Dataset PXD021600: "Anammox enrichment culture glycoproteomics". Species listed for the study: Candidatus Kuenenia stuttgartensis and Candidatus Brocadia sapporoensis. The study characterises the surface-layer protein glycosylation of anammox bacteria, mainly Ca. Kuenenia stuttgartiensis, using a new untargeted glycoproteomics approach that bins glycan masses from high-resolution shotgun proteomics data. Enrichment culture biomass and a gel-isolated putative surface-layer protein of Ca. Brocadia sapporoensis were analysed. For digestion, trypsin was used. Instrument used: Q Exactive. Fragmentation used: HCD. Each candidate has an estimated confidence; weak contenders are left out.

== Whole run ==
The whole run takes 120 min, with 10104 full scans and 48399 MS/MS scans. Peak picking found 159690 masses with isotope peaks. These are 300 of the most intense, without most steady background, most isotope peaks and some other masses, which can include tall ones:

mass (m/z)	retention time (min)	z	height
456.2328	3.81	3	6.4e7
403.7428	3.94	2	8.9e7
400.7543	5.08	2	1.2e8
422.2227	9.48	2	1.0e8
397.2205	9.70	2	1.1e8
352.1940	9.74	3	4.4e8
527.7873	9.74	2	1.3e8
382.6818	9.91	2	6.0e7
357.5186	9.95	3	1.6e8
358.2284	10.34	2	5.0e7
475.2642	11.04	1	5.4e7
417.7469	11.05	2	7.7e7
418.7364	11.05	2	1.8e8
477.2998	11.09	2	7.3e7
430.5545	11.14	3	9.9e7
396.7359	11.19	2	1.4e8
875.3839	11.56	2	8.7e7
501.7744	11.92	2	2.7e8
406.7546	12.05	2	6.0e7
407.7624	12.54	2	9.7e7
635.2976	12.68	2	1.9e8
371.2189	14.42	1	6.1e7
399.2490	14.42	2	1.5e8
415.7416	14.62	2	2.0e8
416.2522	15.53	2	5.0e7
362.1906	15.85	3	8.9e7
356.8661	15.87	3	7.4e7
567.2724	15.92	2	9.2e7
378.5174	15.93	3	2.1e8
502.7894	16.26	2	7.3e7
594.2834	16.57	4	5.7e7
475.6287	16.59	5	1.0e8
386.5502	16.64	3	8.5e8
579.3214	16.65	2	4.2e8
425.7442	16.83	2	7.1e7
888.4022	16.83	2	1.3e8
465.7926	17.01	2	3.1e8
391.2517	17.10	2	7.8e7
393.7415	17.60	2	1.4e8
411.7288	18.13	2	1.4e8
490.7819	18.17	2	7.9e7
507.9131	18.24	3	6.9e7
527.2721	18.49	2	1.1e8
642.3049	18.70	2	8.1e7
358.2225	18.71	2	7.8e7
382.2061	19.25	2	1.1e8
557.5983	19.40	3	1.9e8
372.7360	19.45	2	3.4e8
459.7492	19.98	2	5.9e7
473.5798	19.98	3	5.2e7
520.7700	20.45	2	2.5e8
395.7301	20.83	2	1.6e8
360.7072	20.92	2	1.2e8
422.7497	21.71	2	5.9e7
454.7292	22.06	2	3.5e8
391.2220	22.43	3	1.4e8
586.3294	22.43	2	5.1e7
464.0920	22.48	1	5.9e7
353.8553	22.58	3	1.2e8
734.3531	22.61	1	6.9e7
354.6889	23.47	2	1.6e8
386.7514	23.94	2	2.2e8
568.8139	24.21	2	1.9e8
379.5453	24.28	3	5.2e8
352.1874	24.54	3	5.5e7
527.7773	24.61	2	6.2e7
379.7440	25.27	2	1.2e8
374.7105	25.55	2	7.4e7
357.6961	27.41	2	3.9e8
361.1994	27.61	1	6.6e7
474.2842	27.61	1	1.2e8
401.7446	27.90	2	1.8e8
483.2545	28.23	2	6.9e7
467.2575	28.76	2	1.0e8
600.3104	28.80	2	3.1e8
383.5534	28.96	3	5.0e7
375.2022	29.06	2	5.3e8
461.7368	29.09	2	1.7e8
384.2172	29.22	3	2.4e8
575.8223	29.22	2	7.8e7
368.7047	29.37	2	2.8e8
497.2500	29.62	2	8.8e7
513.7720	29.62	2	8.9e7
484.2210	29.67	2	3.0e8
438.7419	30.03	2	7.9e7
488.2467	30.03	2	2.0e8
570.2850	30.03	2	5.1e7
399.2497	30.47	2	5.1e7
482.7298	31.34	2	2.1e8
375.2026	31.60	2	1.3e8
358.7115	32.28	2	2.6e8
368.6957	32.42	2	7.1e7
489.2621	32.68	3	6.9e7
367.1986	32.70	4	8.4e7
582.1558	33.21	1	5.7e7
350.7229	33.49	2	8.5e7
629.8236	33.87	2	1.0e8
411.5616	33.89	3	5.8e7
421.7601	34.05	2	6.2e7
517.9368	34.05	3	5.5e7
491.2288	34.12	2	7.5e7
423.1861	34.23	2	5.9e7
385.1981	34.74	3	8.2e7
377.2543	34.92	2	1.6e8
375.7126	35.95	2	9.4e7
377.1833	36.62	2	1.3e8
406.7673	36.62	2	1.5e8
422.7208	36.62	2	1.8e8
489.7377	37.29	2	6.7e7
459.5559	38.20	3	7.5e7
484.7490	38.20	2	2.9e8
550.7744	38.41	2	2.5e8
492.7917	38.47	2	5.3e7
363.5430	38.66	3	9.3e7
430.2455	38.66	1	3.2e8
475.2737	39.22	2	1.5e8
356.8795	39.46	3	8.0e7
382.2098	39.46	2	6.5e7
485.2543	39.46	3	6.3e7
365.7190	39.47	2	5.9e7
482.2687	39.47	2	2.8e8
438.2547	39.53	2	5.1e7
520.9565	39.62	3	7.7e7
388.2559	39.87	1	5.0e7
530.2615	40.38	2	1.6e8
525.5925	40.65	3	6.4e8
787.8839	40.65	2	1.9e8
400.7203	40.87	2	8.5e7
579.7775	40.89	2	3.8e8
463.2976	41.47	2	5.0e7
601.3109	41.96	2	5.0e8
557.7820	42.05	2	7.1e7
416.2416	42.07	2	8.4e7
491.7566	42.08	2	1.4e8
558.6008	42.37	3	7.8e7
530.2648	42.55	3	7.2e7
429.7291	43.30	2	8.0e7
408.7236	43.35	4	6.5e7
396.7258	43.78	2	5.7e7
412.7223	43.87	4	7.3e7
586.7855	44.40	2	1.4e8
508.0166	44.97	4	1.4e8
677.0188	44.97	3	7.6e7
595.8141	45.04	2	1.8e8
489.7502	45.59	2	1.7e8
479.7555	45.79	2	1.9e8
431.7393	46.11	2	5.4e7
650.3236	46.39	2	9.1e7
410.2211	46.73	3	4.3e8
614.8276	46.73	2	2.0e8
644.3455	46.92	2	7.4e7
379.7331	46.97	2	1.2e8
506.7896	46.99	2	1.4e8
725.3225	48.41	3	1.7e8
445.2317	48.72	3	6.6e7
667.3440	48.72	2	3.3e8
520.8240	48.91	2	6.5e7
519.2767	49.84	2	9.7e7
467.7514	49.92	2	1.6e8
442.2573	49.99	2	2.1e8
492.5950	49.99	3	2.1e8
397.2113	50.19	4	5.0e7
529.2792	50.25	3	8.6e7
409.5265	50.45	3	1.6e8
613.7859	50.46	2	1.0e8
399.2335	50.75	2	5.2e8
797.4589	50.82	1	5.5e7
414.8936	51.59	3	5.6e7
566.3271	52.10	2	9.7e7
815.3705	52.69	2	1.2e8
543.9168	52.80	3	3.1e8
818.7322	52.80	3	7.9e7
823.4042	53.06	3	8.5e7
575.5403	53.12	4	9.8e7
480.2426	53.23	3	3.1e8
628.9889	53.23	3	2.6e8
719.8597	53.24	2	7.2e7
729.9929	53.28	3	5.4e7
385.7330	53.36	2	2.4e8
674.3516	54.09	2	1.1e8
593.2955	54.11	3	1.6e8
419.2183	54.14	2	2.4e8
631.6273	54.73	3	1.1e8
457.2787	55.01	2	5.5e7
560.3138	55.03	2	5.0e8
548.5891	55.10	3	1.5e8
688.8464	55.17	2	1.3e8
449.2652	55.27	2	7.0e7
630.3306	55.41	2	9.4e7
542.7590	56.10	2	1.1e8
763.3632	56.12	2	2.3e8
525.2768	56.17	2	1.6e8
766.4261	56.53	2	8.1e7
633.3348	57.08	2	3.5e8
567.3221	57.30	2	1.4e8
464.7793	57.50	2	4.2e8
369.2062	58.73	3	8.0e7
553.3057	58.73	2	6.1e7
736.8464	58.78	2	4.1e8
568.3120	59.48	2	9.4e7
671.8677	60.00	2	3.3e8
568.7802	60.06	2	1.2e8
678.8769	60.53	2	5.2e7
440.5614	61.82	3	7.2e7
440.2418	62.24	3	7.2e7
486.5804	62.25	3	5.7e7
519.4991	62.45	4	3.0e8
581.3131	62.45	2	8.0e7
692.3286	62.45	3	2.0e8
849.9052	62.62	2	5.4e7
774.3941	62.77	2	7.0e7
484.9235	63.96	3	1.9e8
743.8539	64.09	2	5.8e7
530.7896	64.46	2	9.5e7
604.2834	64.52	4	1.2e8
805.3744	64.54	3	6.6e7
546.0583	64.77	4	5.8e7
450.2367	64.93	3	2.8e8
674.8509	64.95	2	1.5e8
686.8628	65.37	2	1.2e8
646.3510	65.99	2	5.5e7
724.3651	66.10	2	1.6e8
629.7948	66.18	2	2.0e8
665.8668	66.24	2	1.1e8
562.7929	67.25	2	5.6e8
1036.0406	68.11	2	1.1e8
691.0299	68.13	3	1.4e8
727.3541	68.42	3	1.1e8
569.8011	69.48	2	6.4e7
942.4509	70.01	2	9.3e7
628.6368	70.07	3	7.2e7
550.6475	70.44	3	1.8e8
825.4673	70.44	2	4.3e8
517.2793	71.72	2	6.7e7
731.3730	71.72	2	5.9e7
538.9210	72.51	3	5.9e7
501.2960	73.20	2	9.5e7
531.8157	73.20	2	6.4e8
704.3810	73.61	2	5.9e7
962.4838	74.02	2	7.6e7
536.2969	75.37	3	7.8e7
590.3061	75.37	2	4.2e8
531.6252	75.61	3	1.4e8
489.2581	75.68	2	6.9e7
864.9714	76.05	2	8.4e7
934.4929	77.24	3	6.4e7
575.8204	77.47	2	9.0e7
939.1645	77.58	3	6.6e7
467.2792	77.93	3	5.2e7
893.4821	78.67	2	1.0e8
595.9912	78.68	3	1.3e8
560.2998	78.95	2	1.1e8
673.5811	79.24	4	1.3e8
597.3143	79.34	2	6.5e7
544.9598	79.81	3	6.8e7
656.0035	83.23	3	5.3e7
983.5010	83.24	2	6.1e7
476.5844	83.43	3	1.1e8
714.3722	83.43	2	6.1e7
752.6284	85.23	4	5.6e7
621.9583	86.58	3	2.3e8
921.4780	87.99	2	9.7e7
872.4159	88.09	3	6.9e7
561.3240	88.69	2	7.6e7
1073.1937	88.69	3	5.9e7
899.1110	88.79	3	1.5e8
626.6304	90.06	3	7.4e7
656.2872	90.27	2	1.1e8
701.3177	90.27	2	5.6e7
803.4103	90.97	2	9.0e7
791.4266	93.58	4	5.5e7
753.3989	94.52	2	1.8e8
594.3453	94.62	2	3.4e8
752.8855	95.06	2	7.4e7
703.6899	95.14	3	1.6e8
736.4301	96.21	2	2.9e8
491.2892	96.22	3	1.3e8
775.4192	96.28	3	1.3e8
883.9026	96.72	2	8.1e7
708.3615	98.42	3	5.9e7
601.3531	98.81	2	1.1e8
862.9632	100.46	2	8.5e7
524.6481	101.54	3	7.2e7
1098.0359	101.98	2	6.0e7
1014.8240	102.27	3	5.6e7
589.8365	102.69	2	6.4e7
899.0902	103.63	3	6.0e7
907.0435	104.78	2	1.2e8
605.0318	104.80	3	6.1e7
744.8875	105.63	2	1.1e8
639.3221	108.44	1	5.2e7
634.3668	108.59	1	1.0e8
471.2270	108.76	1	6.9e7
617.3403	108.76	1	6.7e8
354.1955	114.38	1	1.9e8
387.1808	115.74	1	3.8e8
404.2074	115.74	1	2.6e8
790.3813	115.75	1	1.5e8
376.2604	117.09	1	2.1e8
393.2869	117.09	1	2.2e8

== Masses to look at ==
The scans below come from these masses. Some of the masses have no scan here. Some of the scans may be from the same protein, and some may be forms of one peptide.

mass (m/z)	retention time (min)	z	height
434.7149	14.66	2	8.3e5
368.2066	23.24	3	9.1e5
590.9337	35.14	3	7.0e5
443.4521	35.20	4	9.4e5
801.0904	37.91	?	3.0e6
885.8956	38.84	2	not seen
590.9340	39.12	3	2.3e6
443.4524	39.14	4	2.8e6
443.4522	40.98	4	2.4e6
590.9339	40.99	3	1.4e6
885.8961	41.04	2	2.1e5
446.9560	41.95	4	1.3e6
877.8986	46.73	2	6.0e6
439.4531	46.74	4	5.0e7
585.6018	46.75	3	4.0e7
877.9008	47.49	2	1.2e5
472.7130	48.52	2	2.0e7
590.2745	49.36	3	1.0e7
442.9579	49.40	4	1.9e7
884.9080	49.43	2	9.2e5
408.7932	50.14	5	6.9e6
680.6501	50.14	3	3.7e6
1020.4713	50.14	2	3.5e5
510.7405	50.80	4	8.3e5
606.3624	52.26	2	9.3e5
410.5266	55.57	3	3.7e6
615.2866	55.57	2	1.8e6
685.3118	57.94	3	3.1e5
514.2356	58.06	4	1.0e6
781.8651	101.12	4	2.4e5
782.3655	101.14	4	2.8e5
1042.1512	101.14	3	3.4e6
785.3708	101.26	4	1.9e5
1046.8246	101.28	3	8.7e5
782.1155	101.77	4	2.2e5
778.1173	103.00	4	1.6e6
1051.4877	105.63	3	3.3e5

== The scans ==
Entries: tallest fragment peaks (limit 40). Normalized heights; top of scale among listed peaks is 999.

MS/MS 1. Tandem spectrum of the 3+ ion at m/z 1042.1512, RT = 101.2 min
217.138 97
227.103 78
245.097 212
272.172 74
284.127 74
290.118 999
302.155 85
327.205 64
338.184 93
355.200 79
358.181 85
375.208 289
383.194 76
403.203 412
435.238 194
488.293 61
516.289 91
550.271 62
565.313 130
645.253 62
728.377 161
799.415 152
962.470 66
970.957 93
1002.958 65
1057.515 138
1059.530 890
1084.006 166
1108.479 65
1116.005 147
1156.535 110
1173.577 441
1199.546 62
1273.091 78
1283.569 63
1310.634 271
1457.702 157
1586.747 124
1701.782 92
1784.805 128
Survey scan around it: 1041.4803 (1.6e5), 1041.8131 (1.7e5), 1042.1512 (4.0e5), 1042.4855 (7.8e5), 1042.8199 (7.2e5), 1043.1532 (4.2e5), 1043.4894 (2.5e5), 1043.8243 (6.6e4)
Annotation:
m/z 338.184: y2
m/z 565.313: y4
m/z 728.377: y5
m/z 799.415: y6
m/z 962.470: y7
m/z 1059.530: y8
m/z 1173.577: y9
m/z 1310.634: y10
m/z 1457.702: y11
m/z 1586.747: y12
m/z 1701.782: y13
m/z 1002.958: y16^2+
m/z 1116.005: y18^2+
m/z 290.118: b3
m/z 403.203: b4
m/z 516.289: b5
m/z 1784.805: y14-CH4SO
m/z 970.957: y16-CH4SO^2+
m/z 1084.006: y18-CH4SO^2+
m/z 375.208: a4
m/z 488.293: a5
m/z 227.103: PE internal
m/z 284.127: PEG internal
m/z 302.155: GMI internal
m/z 383.194: PEGV internal
Peptide call: TGMIIFSGSPEGVM[Oxidation]DEFHNPYAYNLYR [very strong, 99%]

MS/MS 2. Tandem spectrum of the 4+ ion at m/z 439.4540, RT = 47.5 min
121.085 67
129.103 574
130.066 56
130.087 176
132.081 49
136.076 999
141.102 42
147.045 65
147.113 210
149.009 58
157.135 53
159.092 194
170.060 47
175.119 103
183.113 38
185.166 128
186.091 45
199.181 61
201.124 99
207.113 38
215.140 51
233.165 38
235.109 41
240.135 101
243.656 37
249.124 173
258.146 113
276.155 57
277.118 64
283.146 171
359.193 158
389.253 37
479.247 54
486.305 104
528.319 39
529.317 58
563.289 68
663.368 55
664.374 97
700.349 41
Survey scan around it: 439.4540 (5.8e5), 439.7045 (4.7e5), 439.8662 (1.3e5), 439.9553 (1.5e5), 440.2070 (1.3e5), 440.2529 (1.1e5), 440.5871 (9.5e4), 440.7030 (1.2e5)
Annotation:
m/z 147.113: y1
m/z 276.155: y2
m/z 563.289: y5
m/z 700.349: y6
m/z 479.247: y8^2+
m/z 129.103: y1-H2O
m/z 130.087: y1-NH3
m/z 258.146: y2-H2O
m/z 283.146: a2
m/z 249.124: FE-CO internal
m/z 277.118: FE internal
m/z 136.076: Imm-Y
m/z 159.092: Imm-W
Peptide call: YFEGDWKEHGMVEK [strong, 90%]

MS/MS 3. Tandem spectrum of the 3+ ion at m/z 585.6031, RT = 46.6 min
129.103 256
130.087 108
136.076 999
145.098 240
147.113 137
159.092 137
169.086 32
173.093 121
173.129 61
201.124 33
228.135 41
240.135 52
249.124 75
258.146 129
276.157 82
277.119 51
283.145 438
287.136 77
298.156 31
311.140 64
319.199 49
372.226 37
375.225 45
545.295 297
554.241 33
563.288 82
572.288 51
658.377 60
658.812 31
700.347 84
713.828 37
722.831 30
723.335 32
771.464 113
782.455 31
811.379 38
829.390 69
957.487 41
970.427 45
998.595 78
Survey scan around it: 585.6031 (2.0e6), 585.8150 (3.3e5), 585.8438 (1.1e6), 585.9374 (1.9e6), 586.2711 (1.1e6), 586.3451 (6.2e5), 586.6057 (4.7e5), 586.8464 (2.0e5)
Same neutral mass as scan 2, in a different charge state. Recurring here: scan 2's y1, y2, y5 and y6.
Annotation:
m/z 147.113: y1
m/z 276.157: y2
m/z 375.225: y3
m/z 563.288: y5
m/z 700.347: y6
m/z 829.390: y7
m/z 957.487: y8
m/z 572.288: y9^2+
m/z 722.831: y12^2+
m/z 311.140: b2
m/z 129.103: y1-H2O
m/z 130.087: y1-NH3
m/z 258.146: y2-H2O
m/z 811.379: y7-H2O
m/z 713.828: y12-H2O^2+
m/z 283.145: a2
m/z 249.124: FE-CO internal
m/z 277.119: FE internal
m/z 136.076: Imm-Y
m/z 159.092: Imm-W
m/z 723.335: y12^2+ iso1
Peptide call: YFEGDWKEHGMVEK [very strong, 99%]

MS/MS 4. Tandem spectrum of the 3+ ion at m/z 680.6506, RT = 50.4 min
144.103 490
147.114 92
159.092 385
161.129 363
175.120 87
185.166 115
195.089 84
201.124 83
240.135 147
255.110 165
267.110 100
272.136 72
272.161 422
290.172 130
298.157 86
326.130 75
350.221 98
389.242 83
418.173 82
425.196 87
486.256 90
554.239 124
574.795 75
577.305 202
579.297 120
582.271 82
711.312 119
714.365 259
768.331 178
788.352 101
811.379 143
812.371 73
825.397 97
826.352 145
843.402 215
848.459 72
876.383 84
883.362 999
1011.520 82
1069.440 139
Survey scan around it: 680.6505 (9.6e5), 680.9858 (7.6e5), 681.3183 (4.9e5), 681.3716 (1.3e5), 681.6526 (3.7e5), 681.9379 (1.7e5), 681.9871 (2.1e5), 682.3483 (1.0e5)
Annotation:
m/z 147.114: y1
m/z 290.172: y2
m/z 389.242: y3
m/z 577.305: y5
m/z 714.365: y6
m/z 843.402: y7
m/z 486.256: y8^2+
m/z 579.297: y9^2+
m/z 272.136: b2
m/z 582.271: b4
m/z 711.312: b5
m/z 768.331: b6
m/z 883.362: b7
m/z 1069.440: b8
m/z 826.352: b13^2+
m/z 272.161: y2-H2O
m/z 825.397: y7-H2O
m/z 876.383: y14-NH3^2+
m/z 255.110: b2-NH3
m/z 418.173: b3-NH3
m/z 195.089: HG internal
m/z 267.110: EH internal
m/z 326.130: HGM internal
m/z 425.196: HGMV internal
m/z 159.092: Imm-W
Peptide call: DRYFEGDWKEHGMVE[Methyl]K [weak, 60%] / DRYFEGDWKEHGMVEK[Methyl] [very weak, 30%]
Same sequence; the site is what is uncertain.

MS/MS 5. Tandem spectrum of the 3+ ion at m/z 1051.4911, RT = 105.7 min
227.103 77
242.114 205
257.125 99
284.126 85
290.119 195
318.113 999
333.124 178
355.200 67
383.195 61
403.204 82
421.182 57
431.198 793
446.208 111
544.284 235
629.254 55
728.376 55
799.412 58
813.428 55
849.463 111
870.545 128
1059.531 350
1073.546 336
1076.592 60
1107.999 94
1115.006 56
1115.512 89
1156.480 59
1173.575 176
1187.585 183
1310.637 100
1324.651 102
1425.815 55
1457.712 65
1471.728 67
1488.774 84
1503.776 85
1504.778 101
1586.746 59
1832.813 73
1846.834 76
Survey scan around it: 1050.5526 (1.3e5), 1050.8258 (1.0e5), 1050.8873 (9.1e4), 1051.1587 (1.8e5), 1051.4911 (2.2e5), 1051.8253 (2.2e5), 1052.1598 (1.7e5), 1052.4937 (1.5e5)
Annotation: none made
Peptide call: no confident match

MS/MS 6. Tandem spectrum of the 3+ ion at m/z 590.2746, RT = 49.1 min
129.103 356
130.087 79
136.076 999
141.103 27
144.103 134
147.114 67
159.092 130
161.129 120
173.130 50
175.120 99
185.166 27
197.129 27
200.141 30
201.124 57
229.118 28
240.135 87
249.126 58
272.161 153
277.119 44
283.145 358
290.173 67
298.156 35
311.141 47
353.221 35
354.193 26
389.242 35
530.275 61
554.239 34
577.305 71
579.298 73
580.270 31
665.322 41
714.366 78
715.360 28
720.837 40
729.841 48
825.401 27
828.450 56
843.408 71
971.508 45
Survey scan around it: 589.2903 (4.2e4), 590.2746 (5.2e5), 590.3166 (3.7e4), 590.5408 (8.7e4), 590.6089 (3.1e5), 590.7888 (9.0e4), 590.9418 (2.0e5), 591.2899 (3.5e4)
Against scan 3, this peptide measures about 14.01 Da heavier. The peaks in common include that scan's b2 and y1. Moved by the same mass: that scan's y2 to 290.173, y3 to 389.242, y5 to 577.305, y6 to 714.366, y7 to 843.408.
Annotation:
m/z 147.114: y1
m/z 290.173: y2
m/z 389.242: y3
m/z 577.305: y5
m/z 714.366: y6
m/z 843.408: y7
m/z 971.508: y8
m/z 579.298: y9^2+
m/z 665.322: y11^2+
m/z 729.841: y12^2+
m/z 311.141: b2
m/z 129.103: y1-H2O
m/z 130.087: y1-NH3
m/z 272.161: y2-H2O
m/z 825.401: y7-H2O
m/z 720.837: y12-H2O^2+
m/z 283.145: a2
m/z 249.126: FE-CO internal
m/z 277.119: FE internal
m/z 136.076: Imm-Y
m/z 159.092: Imm-W
Peptide call: YFEGDWKEHGMVE[Methyl]K [strong, 90%]

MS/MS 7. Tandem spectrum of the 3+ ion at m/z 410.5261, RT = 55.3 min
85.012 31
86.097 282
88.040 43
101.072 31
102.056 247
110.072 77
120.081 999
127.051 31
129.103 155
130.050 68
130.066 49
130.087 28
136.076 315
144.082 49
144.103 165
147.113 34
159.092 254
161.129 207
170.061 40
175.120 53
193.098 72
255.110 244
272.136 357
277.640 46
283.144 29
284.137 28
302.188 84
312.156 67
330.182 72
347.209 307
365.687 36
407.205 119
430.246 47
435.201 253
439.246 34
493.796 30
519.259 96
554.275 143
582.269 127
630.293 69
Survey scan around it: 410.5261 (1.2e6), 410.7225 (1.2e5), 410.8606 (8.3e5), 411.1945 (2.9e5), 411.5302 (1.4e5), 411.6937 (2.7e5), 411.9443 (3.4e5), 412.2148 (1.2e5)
Annotation: none made
Peptide call: no confident match

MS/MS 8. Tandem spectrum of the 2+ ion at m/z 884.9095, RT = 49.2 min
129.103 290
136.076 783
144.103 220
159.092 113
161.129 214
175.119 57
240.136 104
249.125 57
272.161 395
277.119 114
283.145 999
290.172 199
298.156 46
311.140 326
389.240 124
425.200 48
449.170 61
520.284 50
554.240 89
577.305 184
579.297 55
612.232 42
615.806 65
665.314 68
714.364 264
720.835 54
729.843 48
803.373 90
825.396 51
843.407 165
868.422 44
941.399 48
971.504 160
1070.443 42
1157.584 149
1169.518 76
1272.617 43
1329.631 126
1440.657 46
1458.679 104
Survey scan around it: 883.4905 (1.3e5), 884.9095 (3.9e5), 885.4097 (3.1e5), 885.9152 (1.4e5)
Same neutral mass as scan 6, in a different charge state and at about the same time. The peaks in common include scan 6's y3, y5, y6, y7, y8, y9^2+, y11^2+ and y12^2+.
Annotation:
m/z 290.172: y2
m/z 389.240: y3
m/z 520.284: y4
m/z 577.305: y5
m/z 714.364: y6
m/z 843.407: y7
m/z 971.504: y8
m/z 1157.584: y9
m/z 579.297: y9^2+
m/z 1272.617: y10
m/z 1329.631: y11
m/z 665.314: y11^2+
m/z 1458.679: y12
m/z 729.843: y12^2+
m/z 803.373: y13^2+
m/z 311.140: b2
m/z 612.232: b5
m/z 129.103: y1-H2O
m/z 272.161: y2-H2O
m/z 825.396: y7-H2O
m/z 1440.657: y12-H2O
m/z 720.835: y12-H2O^2+
m/z 283.145: a2
m/z 249.125: FE-CO internal
m/z 277.119: FE internal
m/z 425.200: HGMV internal
m/z 449.170: FEGD internal
m/z 136.076: Imm-Y
m/z 159.092: Imm-W
Peptide call: YFEGDWKEHGMVE[Methyl]K [weak, 50%] / YFEGDWKEHGMVEK[Methyl] [very weak, 35%]
Same sequence; the site is what is uncertain.

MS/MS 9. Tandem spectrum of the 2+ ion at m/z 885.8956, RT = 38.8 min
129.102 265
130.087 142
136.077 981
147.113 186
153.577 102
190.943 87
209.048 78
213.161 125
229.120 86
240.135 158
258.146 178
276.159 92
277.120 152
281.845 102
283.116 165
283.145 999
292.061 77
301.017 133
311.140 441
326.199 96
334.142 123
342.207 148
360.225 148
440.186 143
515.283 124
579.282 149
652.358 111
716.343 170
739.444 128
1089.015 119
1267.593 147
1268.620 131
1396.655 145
Compared with scan 3, the neutral mass is about 15.99 Da heavier. The peaks in common include scan 3's b2, y1 and y2. Moved by the same mass: scan 3's y5 to 579.282, y6 to 716.343.
Annotation:
m/z 147.113: y1
m/z 276.159: y2
m/z 579.282: y5
m/z 716.343: y6
m/z 311.140: b2
m/z 440.186: b3
m/z 129.102: y1-H2O
m/z 130.087: y1-NH3
m/z 258.146: y2-H2O
m/z 515.283: y5-CH4SO
m/z 1396.655: y12-CH4SO
m/z 283.145: a2
m/z 229.120: VE internal
m/z 277.120: FE internal
m/z 334.142: FEG internal
m/z 136.077: Imm-Y
Peptide call: YFEGDWKEHGM[Oxidation]VEK [strong, 90%]

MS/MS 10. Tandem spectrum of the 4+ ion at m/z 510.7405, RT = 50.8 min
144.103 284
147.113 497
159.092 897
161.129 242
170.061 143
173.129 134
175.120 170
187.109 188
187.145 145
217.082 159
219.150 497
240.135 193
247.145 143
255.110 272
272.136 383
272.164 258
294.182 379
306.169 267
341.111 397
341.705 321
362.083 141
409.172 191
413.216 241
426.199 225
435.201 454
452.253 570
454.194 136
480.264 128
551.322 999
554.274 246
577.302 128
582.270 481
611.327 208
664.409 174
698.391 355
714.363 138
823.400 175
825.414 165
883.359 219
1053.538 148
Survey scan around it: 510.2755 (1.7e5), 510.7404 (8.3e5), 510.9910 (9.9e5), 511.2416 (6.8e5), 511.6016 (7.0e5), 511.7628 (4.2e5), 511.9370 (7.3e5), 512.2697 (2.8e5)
Annotation:
m/z 147.113: y1
m/z 577.302: y5
m/z 714.363: y6
m/z 272.136: b2
m/z 435.201: b3
m/z 582.270: b4
m/z 883.359: b7
m/z 272.164: y2-H2O
m/z 255.110: b2-NH3
m/z 554.274: a4
m/z 159.092: Imm-W
Peptide call: DRYFEGDWKEHGMVE[Methyl]K [very weak, 35%]

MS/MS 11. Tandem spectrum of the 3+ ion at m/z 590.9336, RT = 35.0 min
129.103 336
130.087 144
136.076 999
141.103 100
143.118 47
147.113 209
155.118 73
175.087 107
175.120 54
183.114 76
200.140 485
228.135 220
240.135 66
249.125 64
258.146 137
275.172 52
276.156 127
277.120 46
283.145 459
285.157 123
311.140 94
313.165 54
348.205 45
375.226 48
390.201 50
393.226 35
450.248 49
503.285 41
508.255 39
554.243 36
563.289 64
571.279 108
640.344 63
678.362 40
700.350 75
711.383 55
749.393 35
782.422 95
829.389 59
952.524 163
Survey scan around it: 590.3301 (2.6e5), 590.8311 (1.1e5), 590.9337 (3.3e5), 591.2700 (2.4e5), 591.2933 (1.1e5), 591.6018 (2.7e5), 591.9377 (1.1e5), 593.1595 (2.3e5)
Same neutral mass as scan 9, at another charge, but 4 min earlier. A modification may sit on another residue here, which would move the fragments between the two sites. The peaks in common include that scan's b2, y1 and y2.
Annotation:
m/z 147.113: y1
m/z 276.156: y2
m/z 375.226: y3
m/z 563.289: y5
m/z 700.350: y6
m/z 829.389: y7
m/z 311.140: b2
m/z 129.103: y1-H2O
m/z 130.087: y1-NH3
m/z 258.146: y2-H2O
m/z 571.279: y9-H2O^2+
m/z 283.145: a2
m/z 249.125: FE-CO internal
m/z 277.120: FE internal
m/z 136.076: Imm-Y
Peptide call: YFEGDW[Oxidation]KEHGMVEK [very strong, 98%]
Probable second peptide in the scan: NIGIAAHIDAGK (2+, m/z 590.33): b2 228.135, y3 275.172, b3 285.157, y4 390.201, y5 503.285, y6 640.344, y7 711.383, y8 782.422, y10 952.524

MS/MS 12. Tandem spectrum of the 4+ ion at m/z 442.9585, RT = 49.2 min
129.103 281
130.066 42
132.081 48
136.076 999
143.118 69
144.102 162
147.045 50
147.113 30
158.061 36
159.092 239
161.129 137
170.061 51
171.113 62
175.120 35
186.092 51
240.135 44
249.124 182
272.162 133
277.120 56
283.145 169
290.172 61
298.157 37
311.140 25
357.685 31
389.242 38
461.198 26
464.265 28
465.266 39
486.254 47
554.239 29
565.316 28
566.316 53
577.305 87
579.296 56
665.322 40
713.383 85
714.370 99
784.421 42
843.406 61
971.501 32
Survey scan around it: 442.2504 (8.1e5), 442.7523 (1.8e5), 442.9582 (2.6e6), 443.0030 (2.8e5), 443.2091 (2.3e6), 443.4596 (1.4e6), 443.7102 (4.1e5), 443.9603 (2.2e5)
The same neutral mass as scan 6, in a different charge state and at about the same time. Recurring here: that scan's y2, y3, y5, y6, y7, y8, y9^2+ and y11^2+.
Annotation:
m/z 147.113: y1
m/z 290.172: y2
m/z 389.242: y3
m/z 577.305: y5
m/z 714.370: y6
m/z 357.685: y6^2+
m/z 843.406: y7
m/z 971.501: y8
m/z 486.254: y8^2+
m/z 579.296: y9^2+
m/z 665.322: y11^2+
m/z 311.140: b2
m/z 129.103: y1-H2O
m/z 272.162: y2-H2O
m/z 283.145: a2
m/z 249.124: FE-CO internal
m/z 277.120: FE internal
m/z 136.076: Imm-Y
m/z 159.092: Imm-W
Peptide call: YFEGDWKEHGMVE[Methyl]K [moderate, 70%] / YFEGDWKEHGMVEK[Methyl] [very weak, 20%]
Same sequence; the site is what is uncertain.

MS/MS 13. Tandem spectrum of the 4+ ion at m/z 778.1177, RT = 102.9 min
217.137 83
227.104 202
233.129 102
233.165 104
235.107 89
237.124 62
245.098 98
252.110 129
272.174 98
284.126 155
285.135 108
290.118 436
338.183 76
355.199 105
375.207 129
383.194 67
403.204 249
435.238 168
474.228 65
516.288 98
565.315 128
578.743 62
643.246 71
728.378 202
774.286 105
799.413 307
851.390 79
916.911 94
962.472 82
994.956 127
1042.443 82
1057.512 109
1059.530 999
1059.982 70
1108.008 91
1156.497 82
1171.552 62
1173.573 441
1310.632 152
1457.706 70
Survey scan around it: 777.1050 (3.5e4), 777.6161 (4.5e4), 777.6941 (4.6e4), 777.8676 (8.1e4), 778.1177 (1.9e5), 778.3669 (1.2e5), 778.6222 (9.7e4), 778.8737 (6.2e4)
Annotation:
m/z 338.183: y2
m/z 565.315: y4
m/z 728.378: y5
m/z 799.413: y6
m/z 962.472: y7
m/z 1059.530: y8
m/z 1173.573: y9
m/z 1310.632: y10
m/z 1457.706: y11
m/z 851.390: y13^2+
m/z 916.911: y14^2+
m/z 994.956: y16^2+
m/z 1108.008: y18^2+
m/z 290.118: b3
m/z 403.204: b4
m/z 516.288: b5
m/z 375.207: a4
m/z 227.104: PE internal
m/z 235.107: FS internal
m/z 252.110: HN internal
m/z 284.126: PEG internal
m/z 285.135: FH internal
m/z 383.194: PEGV internal
Peptide call: TGMIIFSGSPEGVMDEFHNPYAYNLYR picked at isotope +1 [very strong, 99%]

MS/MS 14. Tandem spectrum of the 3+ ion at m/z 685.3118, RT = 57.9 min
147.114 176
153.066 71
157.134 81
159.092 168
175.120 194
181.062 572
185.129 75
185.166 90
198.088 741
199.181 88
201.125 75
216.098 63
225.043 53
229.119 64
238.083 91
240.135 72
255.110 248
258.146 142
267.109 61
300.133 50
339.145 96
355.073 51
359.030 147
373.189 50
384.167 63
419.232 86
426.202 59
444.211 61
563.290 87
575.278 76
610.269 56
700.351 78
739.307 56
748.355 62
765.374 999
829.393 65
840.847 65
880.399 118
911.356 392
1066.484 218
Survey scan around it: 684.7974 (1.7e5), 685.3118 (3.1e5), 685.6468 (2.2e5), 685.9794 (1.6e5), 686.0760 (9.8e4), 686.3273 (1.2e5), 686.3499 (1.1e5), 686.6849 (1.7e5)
Against scan 3, the neutral mass is about 299.13 Da heavier. Recurring here: scan 3's y1, y5, y6 and y7. Shifted by that mass: scan 3's b2 to 610.269 (b4 here).
Annotation:
m/z 147.114: y1
m/z 563.290: y5
m/z 700.351: y6
m/z 829.393: y7
m/z 300.133: b2
m/z 610.269: b4
m/z 739.307: b5
m/z 911.356: b7
m/z 258.146: y2-H2O
m/z 159.092: Imm-W
Peptide call: [Formyl]-DRYFEGDWKEHGMVEK [weak, 60%]

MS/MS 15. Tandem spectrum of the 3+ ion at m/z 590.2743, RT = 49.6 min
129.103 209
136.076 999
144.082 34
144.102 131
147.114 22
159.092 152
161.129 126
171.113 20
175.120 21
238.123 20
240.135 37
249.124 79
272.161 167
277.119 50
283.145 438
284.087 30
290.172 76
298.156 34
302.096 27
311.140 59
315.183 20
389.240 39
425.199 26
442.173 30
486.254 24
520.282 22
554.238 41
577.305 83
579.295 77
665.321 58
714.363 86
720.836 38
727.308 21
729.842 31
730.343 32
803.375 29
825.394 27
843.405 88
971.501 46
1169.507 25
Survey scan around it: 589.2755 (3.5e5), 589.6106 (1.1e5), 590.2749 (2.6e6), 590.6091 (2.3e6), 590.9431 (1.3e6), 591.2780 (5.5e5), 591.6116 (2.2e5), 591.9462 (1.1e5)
Same precursor as scan 6 and at about the same time. The peaks in common include scan 6's y3, y5, y6, y7, y8, y9^2+, y11^2+ and y12^2+.
Annotation:
m/z 147.114: y1
m/z 290.172: y2
m/z 389.240: y3
m/z 520.282: y4
m/z 577.305: y5
m/z 714.363: y6
m/z 843.405: y7
m/z 971.501: y8
m/z 486.254: y8^2+
m/z 579.295: y9^2+
m/z 665.321: y11^2+
m/z 729.842: y12^2+
m/z 803.375: y13^2+
m/z 311.140: b2
m/z 129.103: y1-H2O
m/z 272.161: y2-H2O
m/z 825.394: y7-H2O
m/z 720.836: y12-H2O^2+
m/z 283.145: a2
m/z 249.124: FE-CO internal
m/z 277.119: FE internal
m/z 315.183: WK internal
m/z 425.199: HGMV internal
m/z 136.076: Imm-Y
m/z 159.092: Imm-W
m/z 730.343: y12^2+ iso1
Peptide call: YFEGDWKEHGMVE[Methyl]K [strong, 85%]

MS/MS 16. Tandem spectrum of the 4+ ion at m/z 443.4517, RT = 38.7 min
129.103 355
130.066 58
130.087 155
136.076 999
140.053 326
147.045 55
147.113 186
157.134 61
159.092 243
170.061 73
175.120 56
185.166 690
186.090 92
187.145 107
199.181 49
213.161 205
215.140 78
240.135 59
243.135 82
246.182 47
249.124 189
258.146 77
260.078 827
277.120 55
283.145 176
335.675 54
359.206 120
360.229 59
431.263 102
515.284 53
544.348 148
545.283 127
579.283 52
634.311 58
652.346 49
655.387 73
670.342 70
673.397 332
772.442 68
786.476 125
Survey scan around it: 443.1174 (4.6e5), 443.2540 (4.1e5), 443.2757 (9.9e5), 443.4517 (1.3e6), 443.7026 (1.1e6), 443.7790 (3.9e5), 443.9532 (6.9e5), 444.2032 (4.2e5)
Annotation:
m/z 147.113: y1
m/z 579.283: y5
m/z 129.103: y1-H2O
m/z 130.087: y1-NH3
m/z 258.146: y2-H2O
m/z 130.066: y2-NH3^2+
m/z 515.284: y5-CH4SO
m/z 283.145: a2
m/z 136.076: Imm-Y
m/z 159.092: Imm-W
Peptide call: YFEGDWKEHGM[Oxidation]VEK [weak, 60%]

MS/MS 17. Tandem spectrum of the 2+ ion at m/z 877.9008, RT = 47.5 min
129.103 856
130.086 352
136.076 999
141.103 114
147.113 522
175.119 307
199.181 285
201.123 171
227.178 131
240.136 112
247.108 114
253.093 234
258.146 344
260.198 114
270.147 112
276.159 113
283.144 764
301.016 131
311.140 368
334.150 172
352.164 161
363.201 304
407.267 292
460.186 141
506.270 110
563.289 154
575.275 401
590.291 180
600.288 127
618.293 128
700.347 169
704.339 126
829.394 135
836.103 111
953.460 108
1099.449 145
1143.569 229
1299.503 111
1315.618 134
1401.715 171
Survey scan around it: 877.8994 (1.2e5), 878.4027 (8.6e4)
Same neutral mass as scan 2, at another charge and at about the same time. The peaks in common include that scan's y1, y2, y5 and y6.
Annotation:
m/z 147.113: y1
m/z 276.159: y2
m/z 506.270: y4
m/z 563.289: y5
m/z 700.347: y6
m/z 829.394: y7
m/z 1143.569: y9
m/z 1315.618: y11
m/z 311.140: b2
m/z 129.103: y1-H2O
m/z 130.086: y1-NH3
m/z 258.146: y2-H2O
m/z 283.144: a2
m/z 136.076: Imm-Y
Peptide call: YFEGDWKEHGMVEK [very strong, 99%]

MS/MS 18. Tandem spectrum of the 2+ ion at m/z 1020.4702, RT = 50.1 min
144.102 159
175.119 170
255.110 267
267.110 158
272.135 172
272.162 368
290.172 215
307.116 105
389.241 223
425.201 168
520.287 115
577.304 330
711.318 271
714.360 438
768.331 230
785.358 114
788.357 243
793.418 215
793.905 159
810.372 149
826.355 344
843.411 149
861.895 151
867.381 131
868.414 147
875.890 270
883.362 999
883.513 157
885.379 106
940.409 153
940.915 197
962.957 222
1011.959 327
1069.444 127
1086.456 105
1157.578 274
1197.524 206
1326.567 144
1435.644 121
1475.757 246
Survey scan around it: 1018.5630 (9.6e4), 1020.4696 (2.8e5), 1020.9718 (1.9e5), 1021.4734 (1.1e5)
Annotation:
m/z 290.172: y2
m/z 389.241: y3
m/z 520.287: y4
m/z 577.304: y5
m/z 714.360: y6
m/z 843.411: y7
m/z 1157.578: y9
m/z 962.957: y15^2+
m/z 272.135: b2
m/z 711.318: b5
m/z 768.331: b6
m/z 883.362: b7
m/z 1069.444: b8
m/z 1197.524: b9
m/z 1326.567: b10
m/z 826.355: b13^2+
m/z 875.890: b14^2+
m/z 940.409: b15^2+
m/z 144.102: y1-NH3
m/z 272.162: y2-H2O
m/z 255.110: b2-NH3
m/z 867.381: b14-NH3^2+
m/z 1011.959: parent-NH3^2+
m/z 267.110: EH internal
m/z 425.201: HGMV internal
m/z 940.915: b15^2+ iso1
Peptide call: DRYFEGDWKEHGMVEK[Methyl] [weak, 50%] / DRYFEGDWKEHGMVE[Methyl]K [weak, 40%]
Same sequence; the site is what is uncertain.

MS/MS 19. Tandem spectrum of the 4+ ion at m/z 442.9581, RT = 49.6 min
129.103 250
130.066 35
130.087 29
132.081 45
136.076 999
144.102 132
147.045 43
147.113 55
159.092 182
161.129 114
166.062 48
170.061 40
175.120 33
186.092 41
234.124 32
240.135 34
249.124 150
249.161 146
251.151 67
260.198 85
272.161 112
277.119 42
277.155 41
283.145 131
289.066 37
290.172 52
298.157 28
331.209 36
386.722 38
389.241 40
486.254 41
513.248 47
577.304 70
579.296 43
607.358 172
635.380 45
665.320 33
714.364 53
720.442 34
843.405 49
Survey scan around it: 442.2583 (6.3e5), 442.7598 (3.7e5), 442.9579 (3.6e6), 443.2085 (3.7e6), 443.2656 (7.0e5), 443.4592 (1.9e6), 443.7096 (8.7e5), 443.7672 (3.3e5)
Same neutral mass as scan 6, in a different charge state and at about the same time. The peaks in common include that scan's y1, y2, y3, y5, y6, y7, y9^2+ and y11^2+.
Annotation:
m/z 147.113: y1
m/z 290.172: y2
m/z 389.241: y3
m/z 577.304: y5
m/z 714.364: y6
m/z 843.405: y7
m/z 486.254: y8^2+
m/z 579.296: y9^2+
m/z 665.320: y11^2+
m/z 129.103: y1-H2O
m/z 130.087: y1-NH3
m/z 272.161: y2-H2O
m/z 283.145: a2
m/z 249.124: FE-CO internal
m/z 277.119: FE internal
m/z 136.076: Imm-Y
m/z 159.092: Imm-W
Peptide call: YFEGDWKEHGMVE[Methyl]K [strong, 90%]

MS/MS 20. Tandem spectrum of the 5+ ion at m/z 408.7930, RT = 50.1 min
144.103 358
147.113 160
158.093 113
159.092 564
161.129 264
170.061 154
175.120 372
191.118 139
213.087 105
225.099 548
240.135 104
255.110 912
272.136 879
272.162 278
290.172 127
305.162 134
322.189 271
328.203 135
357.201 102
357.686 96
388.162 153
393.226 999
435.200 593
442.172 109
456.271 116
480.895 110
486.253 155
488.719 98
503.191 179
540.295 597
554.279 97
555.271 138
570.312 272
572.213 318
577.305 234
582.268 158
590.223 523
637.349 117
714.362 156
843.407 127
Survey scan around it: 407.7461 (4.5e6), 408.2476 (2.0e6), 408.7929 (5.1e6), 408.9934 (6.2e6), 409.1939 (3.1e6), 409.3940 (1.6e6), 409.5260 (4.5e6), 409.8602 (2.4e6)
Relative to scan 19, the neutral mass is about 271.13 Da heavier. Shared peaks include that scan's y1, y2, y5, y6, y7 and y8^2+.
Annotation:
m/z 147.113: y1
m/z 290.172: y2
m/z 577.305: y5
m/z 714.362: y6
m/z 357.686: y6^2+
m/z 843.407: y7
m/z 486.253: y8^2+
m/z 272.136: b2
m/z 435.200: b3
m/z 582.268: b4
m/z 272.162: y2-H2O
m/z 255.110: b2-NH3
m/z 159.092: Imm-W
Peptide call: DRYFEGDWKEHGMVE[Methyl]K [moderate, 70%] / DRYFEGDWKEHGMVEK[Methyl] [very weak, 20%]
Same sequence; the site is what is uncertain.

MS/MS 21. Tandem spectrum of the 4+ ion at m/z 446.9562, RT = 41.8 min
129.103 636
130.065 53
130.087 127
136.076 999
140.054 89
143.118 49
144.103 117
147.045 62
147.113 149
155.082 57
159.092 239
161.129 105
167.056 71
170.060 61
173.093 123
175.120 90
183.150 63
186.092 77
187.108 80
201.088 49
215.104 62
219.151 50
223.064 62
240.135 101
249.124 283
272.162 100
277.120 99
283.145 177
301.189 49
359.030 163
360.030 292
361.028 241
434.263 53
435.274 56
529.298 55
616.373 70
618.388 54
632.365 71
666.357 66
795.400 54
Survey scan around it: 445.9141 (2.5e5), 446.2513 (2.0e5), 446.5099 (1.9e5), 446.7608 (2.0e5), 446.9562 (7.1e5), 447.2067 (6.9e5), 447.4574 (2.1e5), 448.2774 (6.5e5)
Annotation: none made
Peptide call: none found

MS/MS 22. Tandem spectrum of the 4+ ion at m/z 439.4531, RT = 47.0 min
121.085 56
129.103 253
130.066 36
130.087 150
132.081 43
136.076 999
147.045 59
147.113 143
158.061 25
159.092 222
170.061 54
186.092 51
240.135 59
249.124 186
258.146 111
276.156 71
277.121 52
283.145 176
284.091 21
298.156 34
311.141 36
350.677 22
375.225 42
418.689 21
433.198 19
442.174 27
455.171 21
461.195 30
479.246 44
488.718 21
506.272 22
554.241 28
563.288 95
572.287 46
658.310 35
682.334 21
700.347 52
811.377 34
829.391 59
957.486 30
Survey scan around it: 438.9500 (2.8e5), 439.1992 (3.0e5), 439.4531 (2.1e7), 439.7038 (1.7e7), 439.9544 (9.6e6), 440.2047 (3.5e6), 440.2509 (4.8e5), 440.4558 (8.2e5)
The same precursor as scan 2 and at about the same time. The peaks in common include scan 2's y1, y2, y5, y6 and y8^2+.
Annotation:
m/z 147.113: y1
m/z 276.156: y2
m/z 375.225: y3
m/z 563.288: y5
m/z 700.347: y6
m/z 350.677: y6^2+
m/z 829.391: y7
m/z 957.486: y8
m/z 479.246: y8^2+
m/z 572.287: y9^2+
m/z 658.310: y11^2+
m/z 311.141: b2
m/z 129.103: y1-H2O
m/z 130.087: y1-NH3
m/z 258.146: y2-H2O
m/z 682.334: y6-H2O
m/z 811.377: y7-H2O
m/z 283.145: a2
m/z 249.124: FE-CO internal
m/z 277.121: FE internal
m/z 455.171: EHGM internal
m/z 136.076: Imm-Y
m/z 159.092: Imm-W
Peptide call: YFEGDWKEHGMVEK [very strong, 99%]

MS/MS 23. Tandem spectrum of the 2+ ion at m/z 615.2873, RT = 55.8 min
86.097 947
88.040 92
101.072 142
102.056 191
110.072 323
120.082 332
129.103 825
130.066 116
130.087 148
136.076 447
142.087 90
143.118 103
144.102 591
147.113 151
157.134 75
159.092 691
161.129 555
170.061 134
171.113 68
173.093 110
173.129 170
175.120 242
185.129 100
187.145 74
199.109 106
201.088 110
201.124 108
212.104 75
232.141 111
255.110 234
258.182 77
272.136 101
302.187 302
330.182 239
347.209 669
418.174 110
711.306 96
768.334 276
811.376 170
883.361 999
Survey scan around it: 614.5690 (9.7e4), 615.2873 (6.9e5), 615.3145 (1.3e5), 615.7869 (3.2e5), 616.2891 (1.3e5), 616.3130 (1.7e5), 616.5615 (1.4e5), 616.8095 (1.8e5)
Annotation: none made
Peptide call: unassigned

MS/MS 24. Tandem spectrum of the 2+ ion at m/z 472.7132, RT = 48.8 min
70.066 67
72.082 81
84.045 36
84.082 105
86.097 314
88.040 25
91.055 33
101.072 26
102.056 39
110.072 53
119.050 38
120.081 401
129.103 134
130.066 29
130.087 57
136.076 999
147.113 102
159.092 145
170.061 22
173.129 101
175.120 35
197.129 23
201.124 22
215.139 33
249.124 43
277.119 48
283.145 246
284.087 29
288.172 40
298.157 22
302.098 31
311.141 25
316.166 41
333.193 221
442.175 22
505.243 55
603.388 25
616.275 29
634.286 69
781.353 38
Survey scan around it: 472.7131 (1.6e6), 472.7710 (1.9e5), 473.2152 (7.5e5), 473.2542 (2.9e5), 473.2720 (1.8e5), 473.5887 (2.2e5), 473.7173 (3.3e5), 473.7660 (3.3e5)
Compared with scan 17, the neutral mass is about 810.38 Da lighter. The peaks in common include scan 17's b2 and y1. Shifted by that mass: scan 17's y9 to 333.193 (y2 here), y11 to 505.243 (y4 here).
Annotation:
m/z 147.113: y1
m/z 333.193: y2
m/z 505.243: y4
m/z 634.286: y5
m/z 781.353: y6
m/z 311.141: b2
m/z 129.103: y1-H2O
m/z 130.087: y1-NH3
m/z 316.166: y2-NH3
m/z 616.275: y5-H2O
m/z 283.145: a2
m/z 249.124: FE-CO internal
m/z 277.119: FE internal
m/z 284.087: EGD-H2O internal
m/z 302.098: EGD internal
m/z 84.045: Imm-E-H2O
m/z 84.082: Imm-K-NH3
m/z 88.040: Imm-D
m/z 102.056: Imm-E
m/z 120.081: Imm-F
m/z 136.076: Imm-Y
m/z 159.092: Imm-W
Peptide call: YFEGDWK [very strong, 99%]

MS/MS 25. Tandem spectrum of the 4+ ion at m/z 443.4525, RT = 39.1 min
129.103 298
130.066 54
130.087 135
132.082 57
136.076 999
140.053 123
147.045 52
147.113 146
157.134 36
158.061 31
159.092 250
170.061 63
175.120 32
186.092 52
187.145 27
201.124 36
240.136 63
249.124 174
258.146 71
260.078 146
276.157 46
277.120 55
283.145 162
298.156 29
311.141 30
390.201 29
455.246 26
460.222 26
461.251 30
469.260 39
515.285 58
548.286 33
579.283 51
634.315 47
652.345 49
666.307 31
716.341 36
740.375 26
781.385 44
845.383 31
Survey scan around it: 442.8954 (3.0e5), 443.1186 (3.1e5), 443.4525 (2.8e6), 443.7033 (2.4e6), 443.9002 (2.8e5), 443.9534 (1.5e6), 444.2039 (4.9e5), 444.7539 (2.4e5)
Same neutral mass as scan 11, in a different charge state, but 4 min later. A modification may sit on another residue here, which would move the fragments between the two sites. Shared peaks include that scan's b2, y1 and y2.
Annotation:
m/z 147.113: y1
m/z 276.157: y2
m/z 579.283: y5
m/z 716.341: y6
m/z 845.383: y7
m/z 666.307: y11^2+
m/z 311.141: b2
m/z 129.103: y1-H2O
m/z 130.087: y1-NH3
m/z 258.146: y2-H2O
m/z 130.066: y2-NH3^2+
m/z 515.285: y5-CH4SO
m/z 652.345: y6-CH4SO
m/z 781.385: y7-CH4SO
m/z 283.145: a2
m/z 249.124: FE-CO internal
m/z 277.120: FE internal
m/z 136.076: Imm-Y
m/z 159.092: Imm-W
Peptide call: YFEGDWKEHGM[Oxidation]VEK [very strong, 99%]

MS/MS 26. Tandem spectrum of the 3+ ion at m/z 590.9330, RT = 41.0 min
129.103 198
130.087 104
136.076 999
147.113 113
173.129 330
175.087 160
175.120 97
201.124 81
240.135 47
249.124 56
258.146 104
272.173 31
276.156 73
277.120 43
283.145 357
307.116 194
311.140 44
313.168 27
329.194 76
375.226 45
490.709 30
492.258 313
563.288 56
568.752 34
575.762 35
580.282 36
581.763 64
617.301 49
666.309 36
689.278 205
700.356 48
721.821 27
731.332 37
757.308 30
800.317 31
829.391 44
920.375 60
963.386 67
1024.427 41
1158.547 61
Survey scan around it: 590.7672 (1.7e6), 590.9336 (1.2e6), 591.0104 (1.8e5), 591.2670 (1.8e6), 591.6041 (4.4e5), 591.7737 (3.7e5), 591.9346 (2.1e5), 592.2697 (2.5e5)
Same neutral mass as scan 9, at another charge, but 2 min later. A modification may sit on another residue here, which would move the fragments between the two sites. Shared peaks include scan 9's b2, y1 and y2.
Annotation:
m/z 147.113: y1
m/z 276.156: y2
m/z 375.226: y3
m/z 563.288: y5
m/z 829.391: y7
m/z 580.282: y9^2+
m/z 666.309: y11^2+
m/z 311.140: b2
m/z 129.103: y1-H2O
m/z 130.087: y1-NH3
m/z 258.146: y2-H2O
m/z 721.821: y12-H2O^2+
m/z 283.145: a2
m/z 249.124: FE-CO internal
m/z 277.120: FE internal
m/z 136.076: Imm-Y
Peptide call: YFEGDW[Oxidation]KEHGMVEK [very strong, 98%]

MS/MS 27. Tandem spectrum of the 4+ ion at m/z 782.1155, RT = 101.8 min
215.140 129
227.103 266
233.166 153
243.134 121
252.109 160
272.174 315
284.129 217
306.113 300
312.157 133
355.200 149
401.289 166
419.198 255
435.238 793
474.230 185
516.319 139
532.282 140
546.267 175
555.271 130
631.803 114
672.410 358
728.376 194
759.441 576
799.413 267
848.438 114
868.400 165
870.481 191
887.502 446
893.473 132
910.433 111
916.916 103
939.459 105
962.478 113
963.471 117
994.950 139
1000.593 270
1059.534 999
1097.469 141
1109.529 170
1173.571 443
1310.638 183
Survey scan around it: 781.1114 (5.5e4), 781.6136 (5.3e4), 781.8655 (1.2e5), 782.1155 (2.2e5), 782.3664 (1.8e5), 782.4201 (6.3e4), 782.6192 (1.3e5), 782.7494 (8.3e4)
Annotation:
m/z 728.376: y5
m/z 799.413: y6
m/z 962.478: y7
m/z 1059.534: y8
m/z 1173.571: y9
m/z 1310.638: y10
m/z 916.916: y14^2+
m/z 994.950: y16^2+
m/z 306.113: b3
m/z 419.198: b4
m/z 532.282: b5
m/z 910.433: b9
m/z 355.200: b4-CH4SO
Peptide call: TGM[Oxidation]IIFSGSPEGVMDEFHNPYAYNLYR picked at isotope +1 [strong, 90%]

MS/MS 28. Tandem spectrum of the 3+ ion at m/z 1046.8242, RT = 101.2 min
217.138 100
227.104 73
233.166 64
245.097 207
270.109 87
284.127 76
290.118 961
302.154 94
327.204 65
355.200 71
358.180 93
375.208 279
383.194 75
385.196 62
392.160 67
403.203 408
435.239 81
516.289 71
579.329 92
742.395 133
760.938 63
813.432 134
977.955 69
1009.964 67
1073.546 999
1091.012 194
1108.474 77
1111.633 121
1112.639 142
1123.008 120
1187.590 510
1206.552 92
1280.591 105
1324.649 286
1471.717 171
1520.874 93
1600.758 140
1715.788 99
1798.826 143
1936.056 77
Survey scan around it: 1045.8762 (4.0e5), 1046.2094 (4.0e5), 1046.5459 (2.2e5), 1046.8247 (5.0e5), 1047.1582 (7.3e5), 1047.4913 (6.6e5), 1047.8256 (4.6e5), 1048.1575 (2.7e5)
Compared with scan 1, the neutral mass is about 14.02 Da heavier. Recurring here: scan 1's b3, b4 and b5. Moved by the same mass: scan 1's y4 to 579.329, y5 to 742.395, y6 to 813.432, y8 to 1073.546, y9 to 1187.590.
Annotation:
m/z 579.329: y4
m/z 742.395: y5
m/z 813.432: y6
m/z 1073.546: y8
m/z 1187.590: y9
m/z 1324.649: y10
m/z 1471.717: y11
m/z 1600.758: y12
m/z 1715.788: y13
m/z 1009.964: y16^2+
m/z 1123.008: y18^2+
m/z 290.118: b3
m/z 403.203: b4
m/z 516.289: b5
m/z 1798.826: y14-CH4SO
m/z 977.955: y16-CH4SO^2+
m/z 1091.012: y18-CH4SO^2+
m/z 385.196: b4-H2O
m/z 375.208: a4
m/z 227.104: PE internal
m/z 284.127: PEG internal
m/z 302.154: GMI internal
m/z 383.194: PEGV internal
Peptide call: TGMIIFSGSPEGVM[Oxidation]DEFHNPYAYNLYR[Methyl] [strong, 85%]

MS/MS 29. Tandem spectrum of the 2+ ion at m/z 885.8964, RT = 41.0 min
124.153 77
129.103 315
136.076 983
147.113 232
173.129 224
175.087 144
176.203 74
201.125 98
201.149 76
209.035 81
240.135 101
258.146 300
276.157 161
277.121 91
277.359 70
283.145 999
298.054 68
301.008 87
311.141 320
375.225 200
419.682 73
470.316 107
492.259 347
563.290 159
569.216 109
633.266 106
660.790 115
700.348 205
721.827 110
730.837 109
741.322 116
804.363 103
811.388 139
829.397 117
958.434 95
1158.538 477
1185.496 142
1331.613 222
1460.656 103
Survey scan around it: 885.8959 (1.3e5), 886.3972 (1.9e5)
The same neutral mass as scan 11, at another charge, but 6 min later. The peaks in common include that scan's b2, y1, y2, y3, y5, y6 and y7.
Annotation:
m/z 147.113: y1
m/z 276.157: y2
m/z 375.225: y3
m/z 563.290: y5
m/z 700.348: y6
m/z 829.397: y7
m/z 1331.613: y11
m/z 1460.656: y12
m/z 730.837: y12^2+
m/z 804.363: y13^2+
m/z 311.141: b2
m/z 633.266: b10^2+
m/z 129.103: y1-H2O
m/z 258.146: y2-H2O
m/z 811.388: y7-H2O
m/z 721.827: y12-H2O^2+
m/z 283.145: a2
m/z 277.121: FE internal
m/z 136.076: Imm-Y
Peptide call: YFEGDW[Oxidation]KEHGMVEK [very strong, 99%]

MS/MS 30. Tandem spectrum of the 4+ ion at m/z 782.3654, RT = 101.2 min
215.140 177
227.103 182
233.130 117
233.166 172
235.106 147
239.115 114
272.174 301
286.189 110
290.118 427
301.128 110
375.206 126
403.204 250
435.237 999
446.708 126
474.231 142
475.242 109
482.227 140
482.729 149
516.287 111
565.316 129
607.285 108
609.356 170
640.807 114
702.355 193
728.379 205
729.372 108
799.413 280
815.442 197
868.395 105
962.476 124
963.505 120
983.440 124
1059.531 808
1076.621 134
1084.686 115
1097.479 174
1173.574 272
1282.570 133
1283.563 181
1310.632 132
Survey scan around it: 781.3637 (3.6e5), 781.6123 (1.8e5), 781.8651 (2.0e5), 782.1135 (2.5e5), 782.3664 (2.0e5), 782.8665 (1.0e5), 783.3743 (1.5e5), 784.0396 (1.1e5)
Annotation:
m/z 565.316: y4
m/z 728.379: y5
m/z 799.413: y6
m/z 962.476: y7
m/z 1059.531: y8
m/z 1173.574: y9
m/z 1310.632: y10
m/z 290.118: b3
m/z 403.204: b4
m/z 516.287: b5
m/z 375.206: a4
Peptide call: TGMIIFSGSPEGVM[Oxidation]DEFHNPYAYNLYR picked at isotope +2 [strong, 90%]

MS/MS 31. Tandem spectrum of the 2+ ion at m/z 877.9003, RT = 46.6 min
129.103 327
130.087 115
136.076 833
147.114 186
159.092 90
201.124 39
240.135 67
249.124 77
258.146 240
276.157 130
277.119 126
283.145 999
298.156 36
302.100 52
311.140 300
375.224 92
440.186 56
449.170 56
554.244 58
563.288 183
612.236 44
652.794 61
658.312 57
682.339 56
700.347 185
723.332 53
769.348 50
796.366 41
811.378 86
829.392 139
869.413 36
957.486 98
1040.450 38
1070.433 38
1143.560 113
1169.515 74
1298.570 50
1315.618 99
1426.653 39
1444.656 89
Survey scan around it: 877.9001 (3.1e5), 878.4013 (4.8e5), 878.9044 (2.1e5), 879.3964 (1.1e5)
The same neutral mass as scan 2, at another charge. Recurring here: scan 2's y1, y2, y5 and y6.
Annotation:
m/z 147.114: y1
m/z 276.157: y2
m/z 375.224: y3
m/z 563.288: y5
m/z 700.347: y6
m/z 829.392: y7
m/z 957.486: y8
m/z 1143.560: y9
m/z 1315.618: y11
m/z 658.312: y11^2+
m/z 1444.656: y12
m/z 796.366: y13^2+
m/z 311.140: b2
m/z 440.186: b3
m/z 612.236: b5
m/z 129.103: y1-H2O
m/z 130.087: y1-NH3
m/z 258.146: y2-H2O
m/z 682.339: y6-H2O
m/z 811.378: y7-H2O
m/z 1426.653: y12-H2O
m/z 283.145: a2
m/z 249.124: FE-CO internal
m/z 277.119: FE internal
m/z 302.100: EGD internal
m/z 449.170: FEGD internal
m/z 136.076: Imm-Y
m/z 159.092: Imm-W
Peptide call: YFEGDWKEHGMVEK [very strong, 99%]

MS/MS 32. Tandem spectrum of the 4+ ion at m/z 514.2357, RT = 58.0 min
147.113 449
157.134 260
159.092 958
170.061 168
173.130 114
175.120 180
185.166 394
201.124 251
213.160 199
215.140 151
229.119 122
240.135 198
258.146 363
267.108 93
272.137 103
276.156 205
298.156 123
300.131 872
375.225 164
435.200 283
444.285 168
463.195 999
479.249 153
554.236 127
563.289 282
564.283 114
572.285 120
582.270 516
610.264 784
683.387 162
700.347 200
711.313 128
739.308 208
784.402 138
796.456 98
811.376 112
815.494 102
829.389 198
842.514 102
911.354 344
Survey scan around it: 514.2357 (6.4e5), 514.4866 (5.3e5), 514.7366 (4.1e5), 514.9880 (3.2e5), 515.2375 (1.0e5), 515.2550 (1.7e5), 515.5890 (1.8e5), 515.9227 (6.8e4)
Compared with scan 3, the neutral mass is about 299.13 Da heavier. The peaks in common include that scan's y1, y2, y3, y5, y6, y7 and y9^2+. Moved by the same mass: scan 3's b2 to 610.264 (b4 here).
Annotation:
m/z 147.113: y1
m/z 276.156: y2
m/z 375.225: y3
m/z 563.289: y5
m/z 700.347: y6
m/z 829.389: y7
m/z 479.249: y8^2+
m/z 572.285: y9^2+
m/z 300.131: b2
m/z 463.195: b3
m/z 610.264: b4
m/z 739.308: b5
m/z 911.354: b7
m/z 258.146: y2-H2O
m/z 811.376: y7-H2O
m/z 272.137: a2
m/z 435.200: a3
m/z 582.270: a4
m/z 711.313: a5
m/z 201.124: VE-CO internal
m/z 229.119: VE internal
m/z 267.108: EH internal
m/z 159.092: Imm-W
Peptide call: [Formyl]-DRYFEGDWKEHGMVEK [strong, 85%]

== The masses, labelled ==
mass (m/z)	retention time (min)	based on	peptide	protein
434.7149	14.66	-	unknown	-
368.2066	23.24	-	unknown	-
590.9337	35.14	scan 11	YFEGDW[Oxidation]KEHGMVEK	kuste2861
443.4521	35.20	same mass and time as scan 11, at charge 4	YFEGDW[Oxidation]KEHGMVEK	kuste2861
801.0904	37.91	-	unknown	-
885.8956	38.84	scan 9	YFEGDWKEHGM[Oxidation]VEK	kuste2861
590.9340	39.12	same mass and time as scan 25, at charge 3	YFEGDWKEHGM[Oxidation]VEK	kuste2861
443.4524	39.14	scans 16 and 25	YFEGDWKEHGM[Oxidation]VEK	kuste2861
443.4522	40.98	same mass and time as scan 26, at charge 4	YFEGDW[Oxidation]KEHGMVEK	kuste2861
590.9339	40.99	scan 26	YFEGDW[Oxidation]KEHGMVEK	kuste2861
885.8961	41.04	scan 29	YFEGDW[Oxidation]KEHGMVEK	kuste2861
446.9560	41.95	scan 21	unknown	-
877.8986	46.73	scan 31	YFEGDWKEHGMVEK	kuste2861
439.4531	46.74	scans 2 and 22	YFEGDWKEHGMVEK	kuste2861
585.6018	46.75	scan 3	YFEGDWKEHGMVEK	kuste2861
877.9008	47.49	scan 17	YFEGDWKEHGMVEK	kuste2861
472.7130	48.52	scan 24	YFEGDWK	kuste2861
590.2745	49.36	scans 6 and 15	YFEGDWKEHGMVE[Methyl]K	kuste2861
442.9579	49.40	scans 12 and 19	YFEGDWKEHGMVE[Methyl]K	kuste2861
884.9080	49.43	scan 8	YFEGDWKEHGMVE[Methyl]K (site uncertain)	kuste2861
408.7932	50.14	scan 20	DRYFEGDWKEHGMVE[Methyl]K (site uncertain)	kuste2861
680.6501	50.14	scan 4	DRYFEGDWKEHGMVE[Methyl]K (site uncertain)	kuste2861
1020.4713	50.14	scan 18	DRYFEGDWKEHGMVEK[Methyl] (site uncertain)	kuste2861
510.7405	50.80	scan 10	DRYFEGDWKEHGMVE[Methyl]K (only a guess)	kuste2861, if the peptide is right
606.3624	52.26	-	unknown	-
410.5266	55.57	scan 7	unknown	-
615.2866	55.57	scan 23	unknown	-
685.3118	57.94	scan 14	[Formyl]-DRYFEGDWKEHGMVEK (uncertain)	kuste2861, if the peptide is right
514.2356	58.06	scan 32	[Formyl]-DRYFEGDWKEHGMVEK	kuste2861
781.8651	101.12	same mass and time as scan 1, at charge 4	TGMIIFSGSPEGVM[Oxidation]DEFHNPYAYNLYR	kuste2861
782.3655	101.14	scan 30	TGMIIFSGSPEGVM[Oxidation]DEFHNPYAYNLYR picked at isotope +2	kuste2861
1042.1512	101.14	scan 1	TGMIIFSGSPEGVM[Oxidation]DEFHNPYAYNLYR	kuste2861
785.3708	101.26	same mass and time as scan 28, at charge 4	TGMIIFSGSPEGVM[Oxidation]DEFHNPYAYNLYR[Methyl]	kuste2861
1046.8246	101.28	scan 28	TGMIIFSGSPEGVM[Oxidation]DEFHNPYAYNLYR[Methyl]	kuste2861
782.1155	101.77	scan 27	TGM[Oxidation]IIFSGSPEGVMDEFHNPYAYNLYR picked at isotope +1	kuste2861
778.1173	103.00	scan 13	TGMIIFSGSPEGVMDEFHNPYAYNLYR picked at isotope +1	kuste2861
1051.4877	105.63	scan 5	unknown	-

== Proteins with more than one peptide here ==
- Scans 1, 2, 3, 4, 6, 8, 9, 11, 12, 13, 15, 17, 18, 19, 20, 22, 24, 25, 26, 27, 28, 29, 30, 31 and 32: 4 peptides of Hydrazine synthase subunit alpha (kuste2861, Q1Q0T2, Kuenenia stuttgartiensis). These scans cover residues 174-216 of its 809 residues. Scans 10, 14 and 16 may belong here too.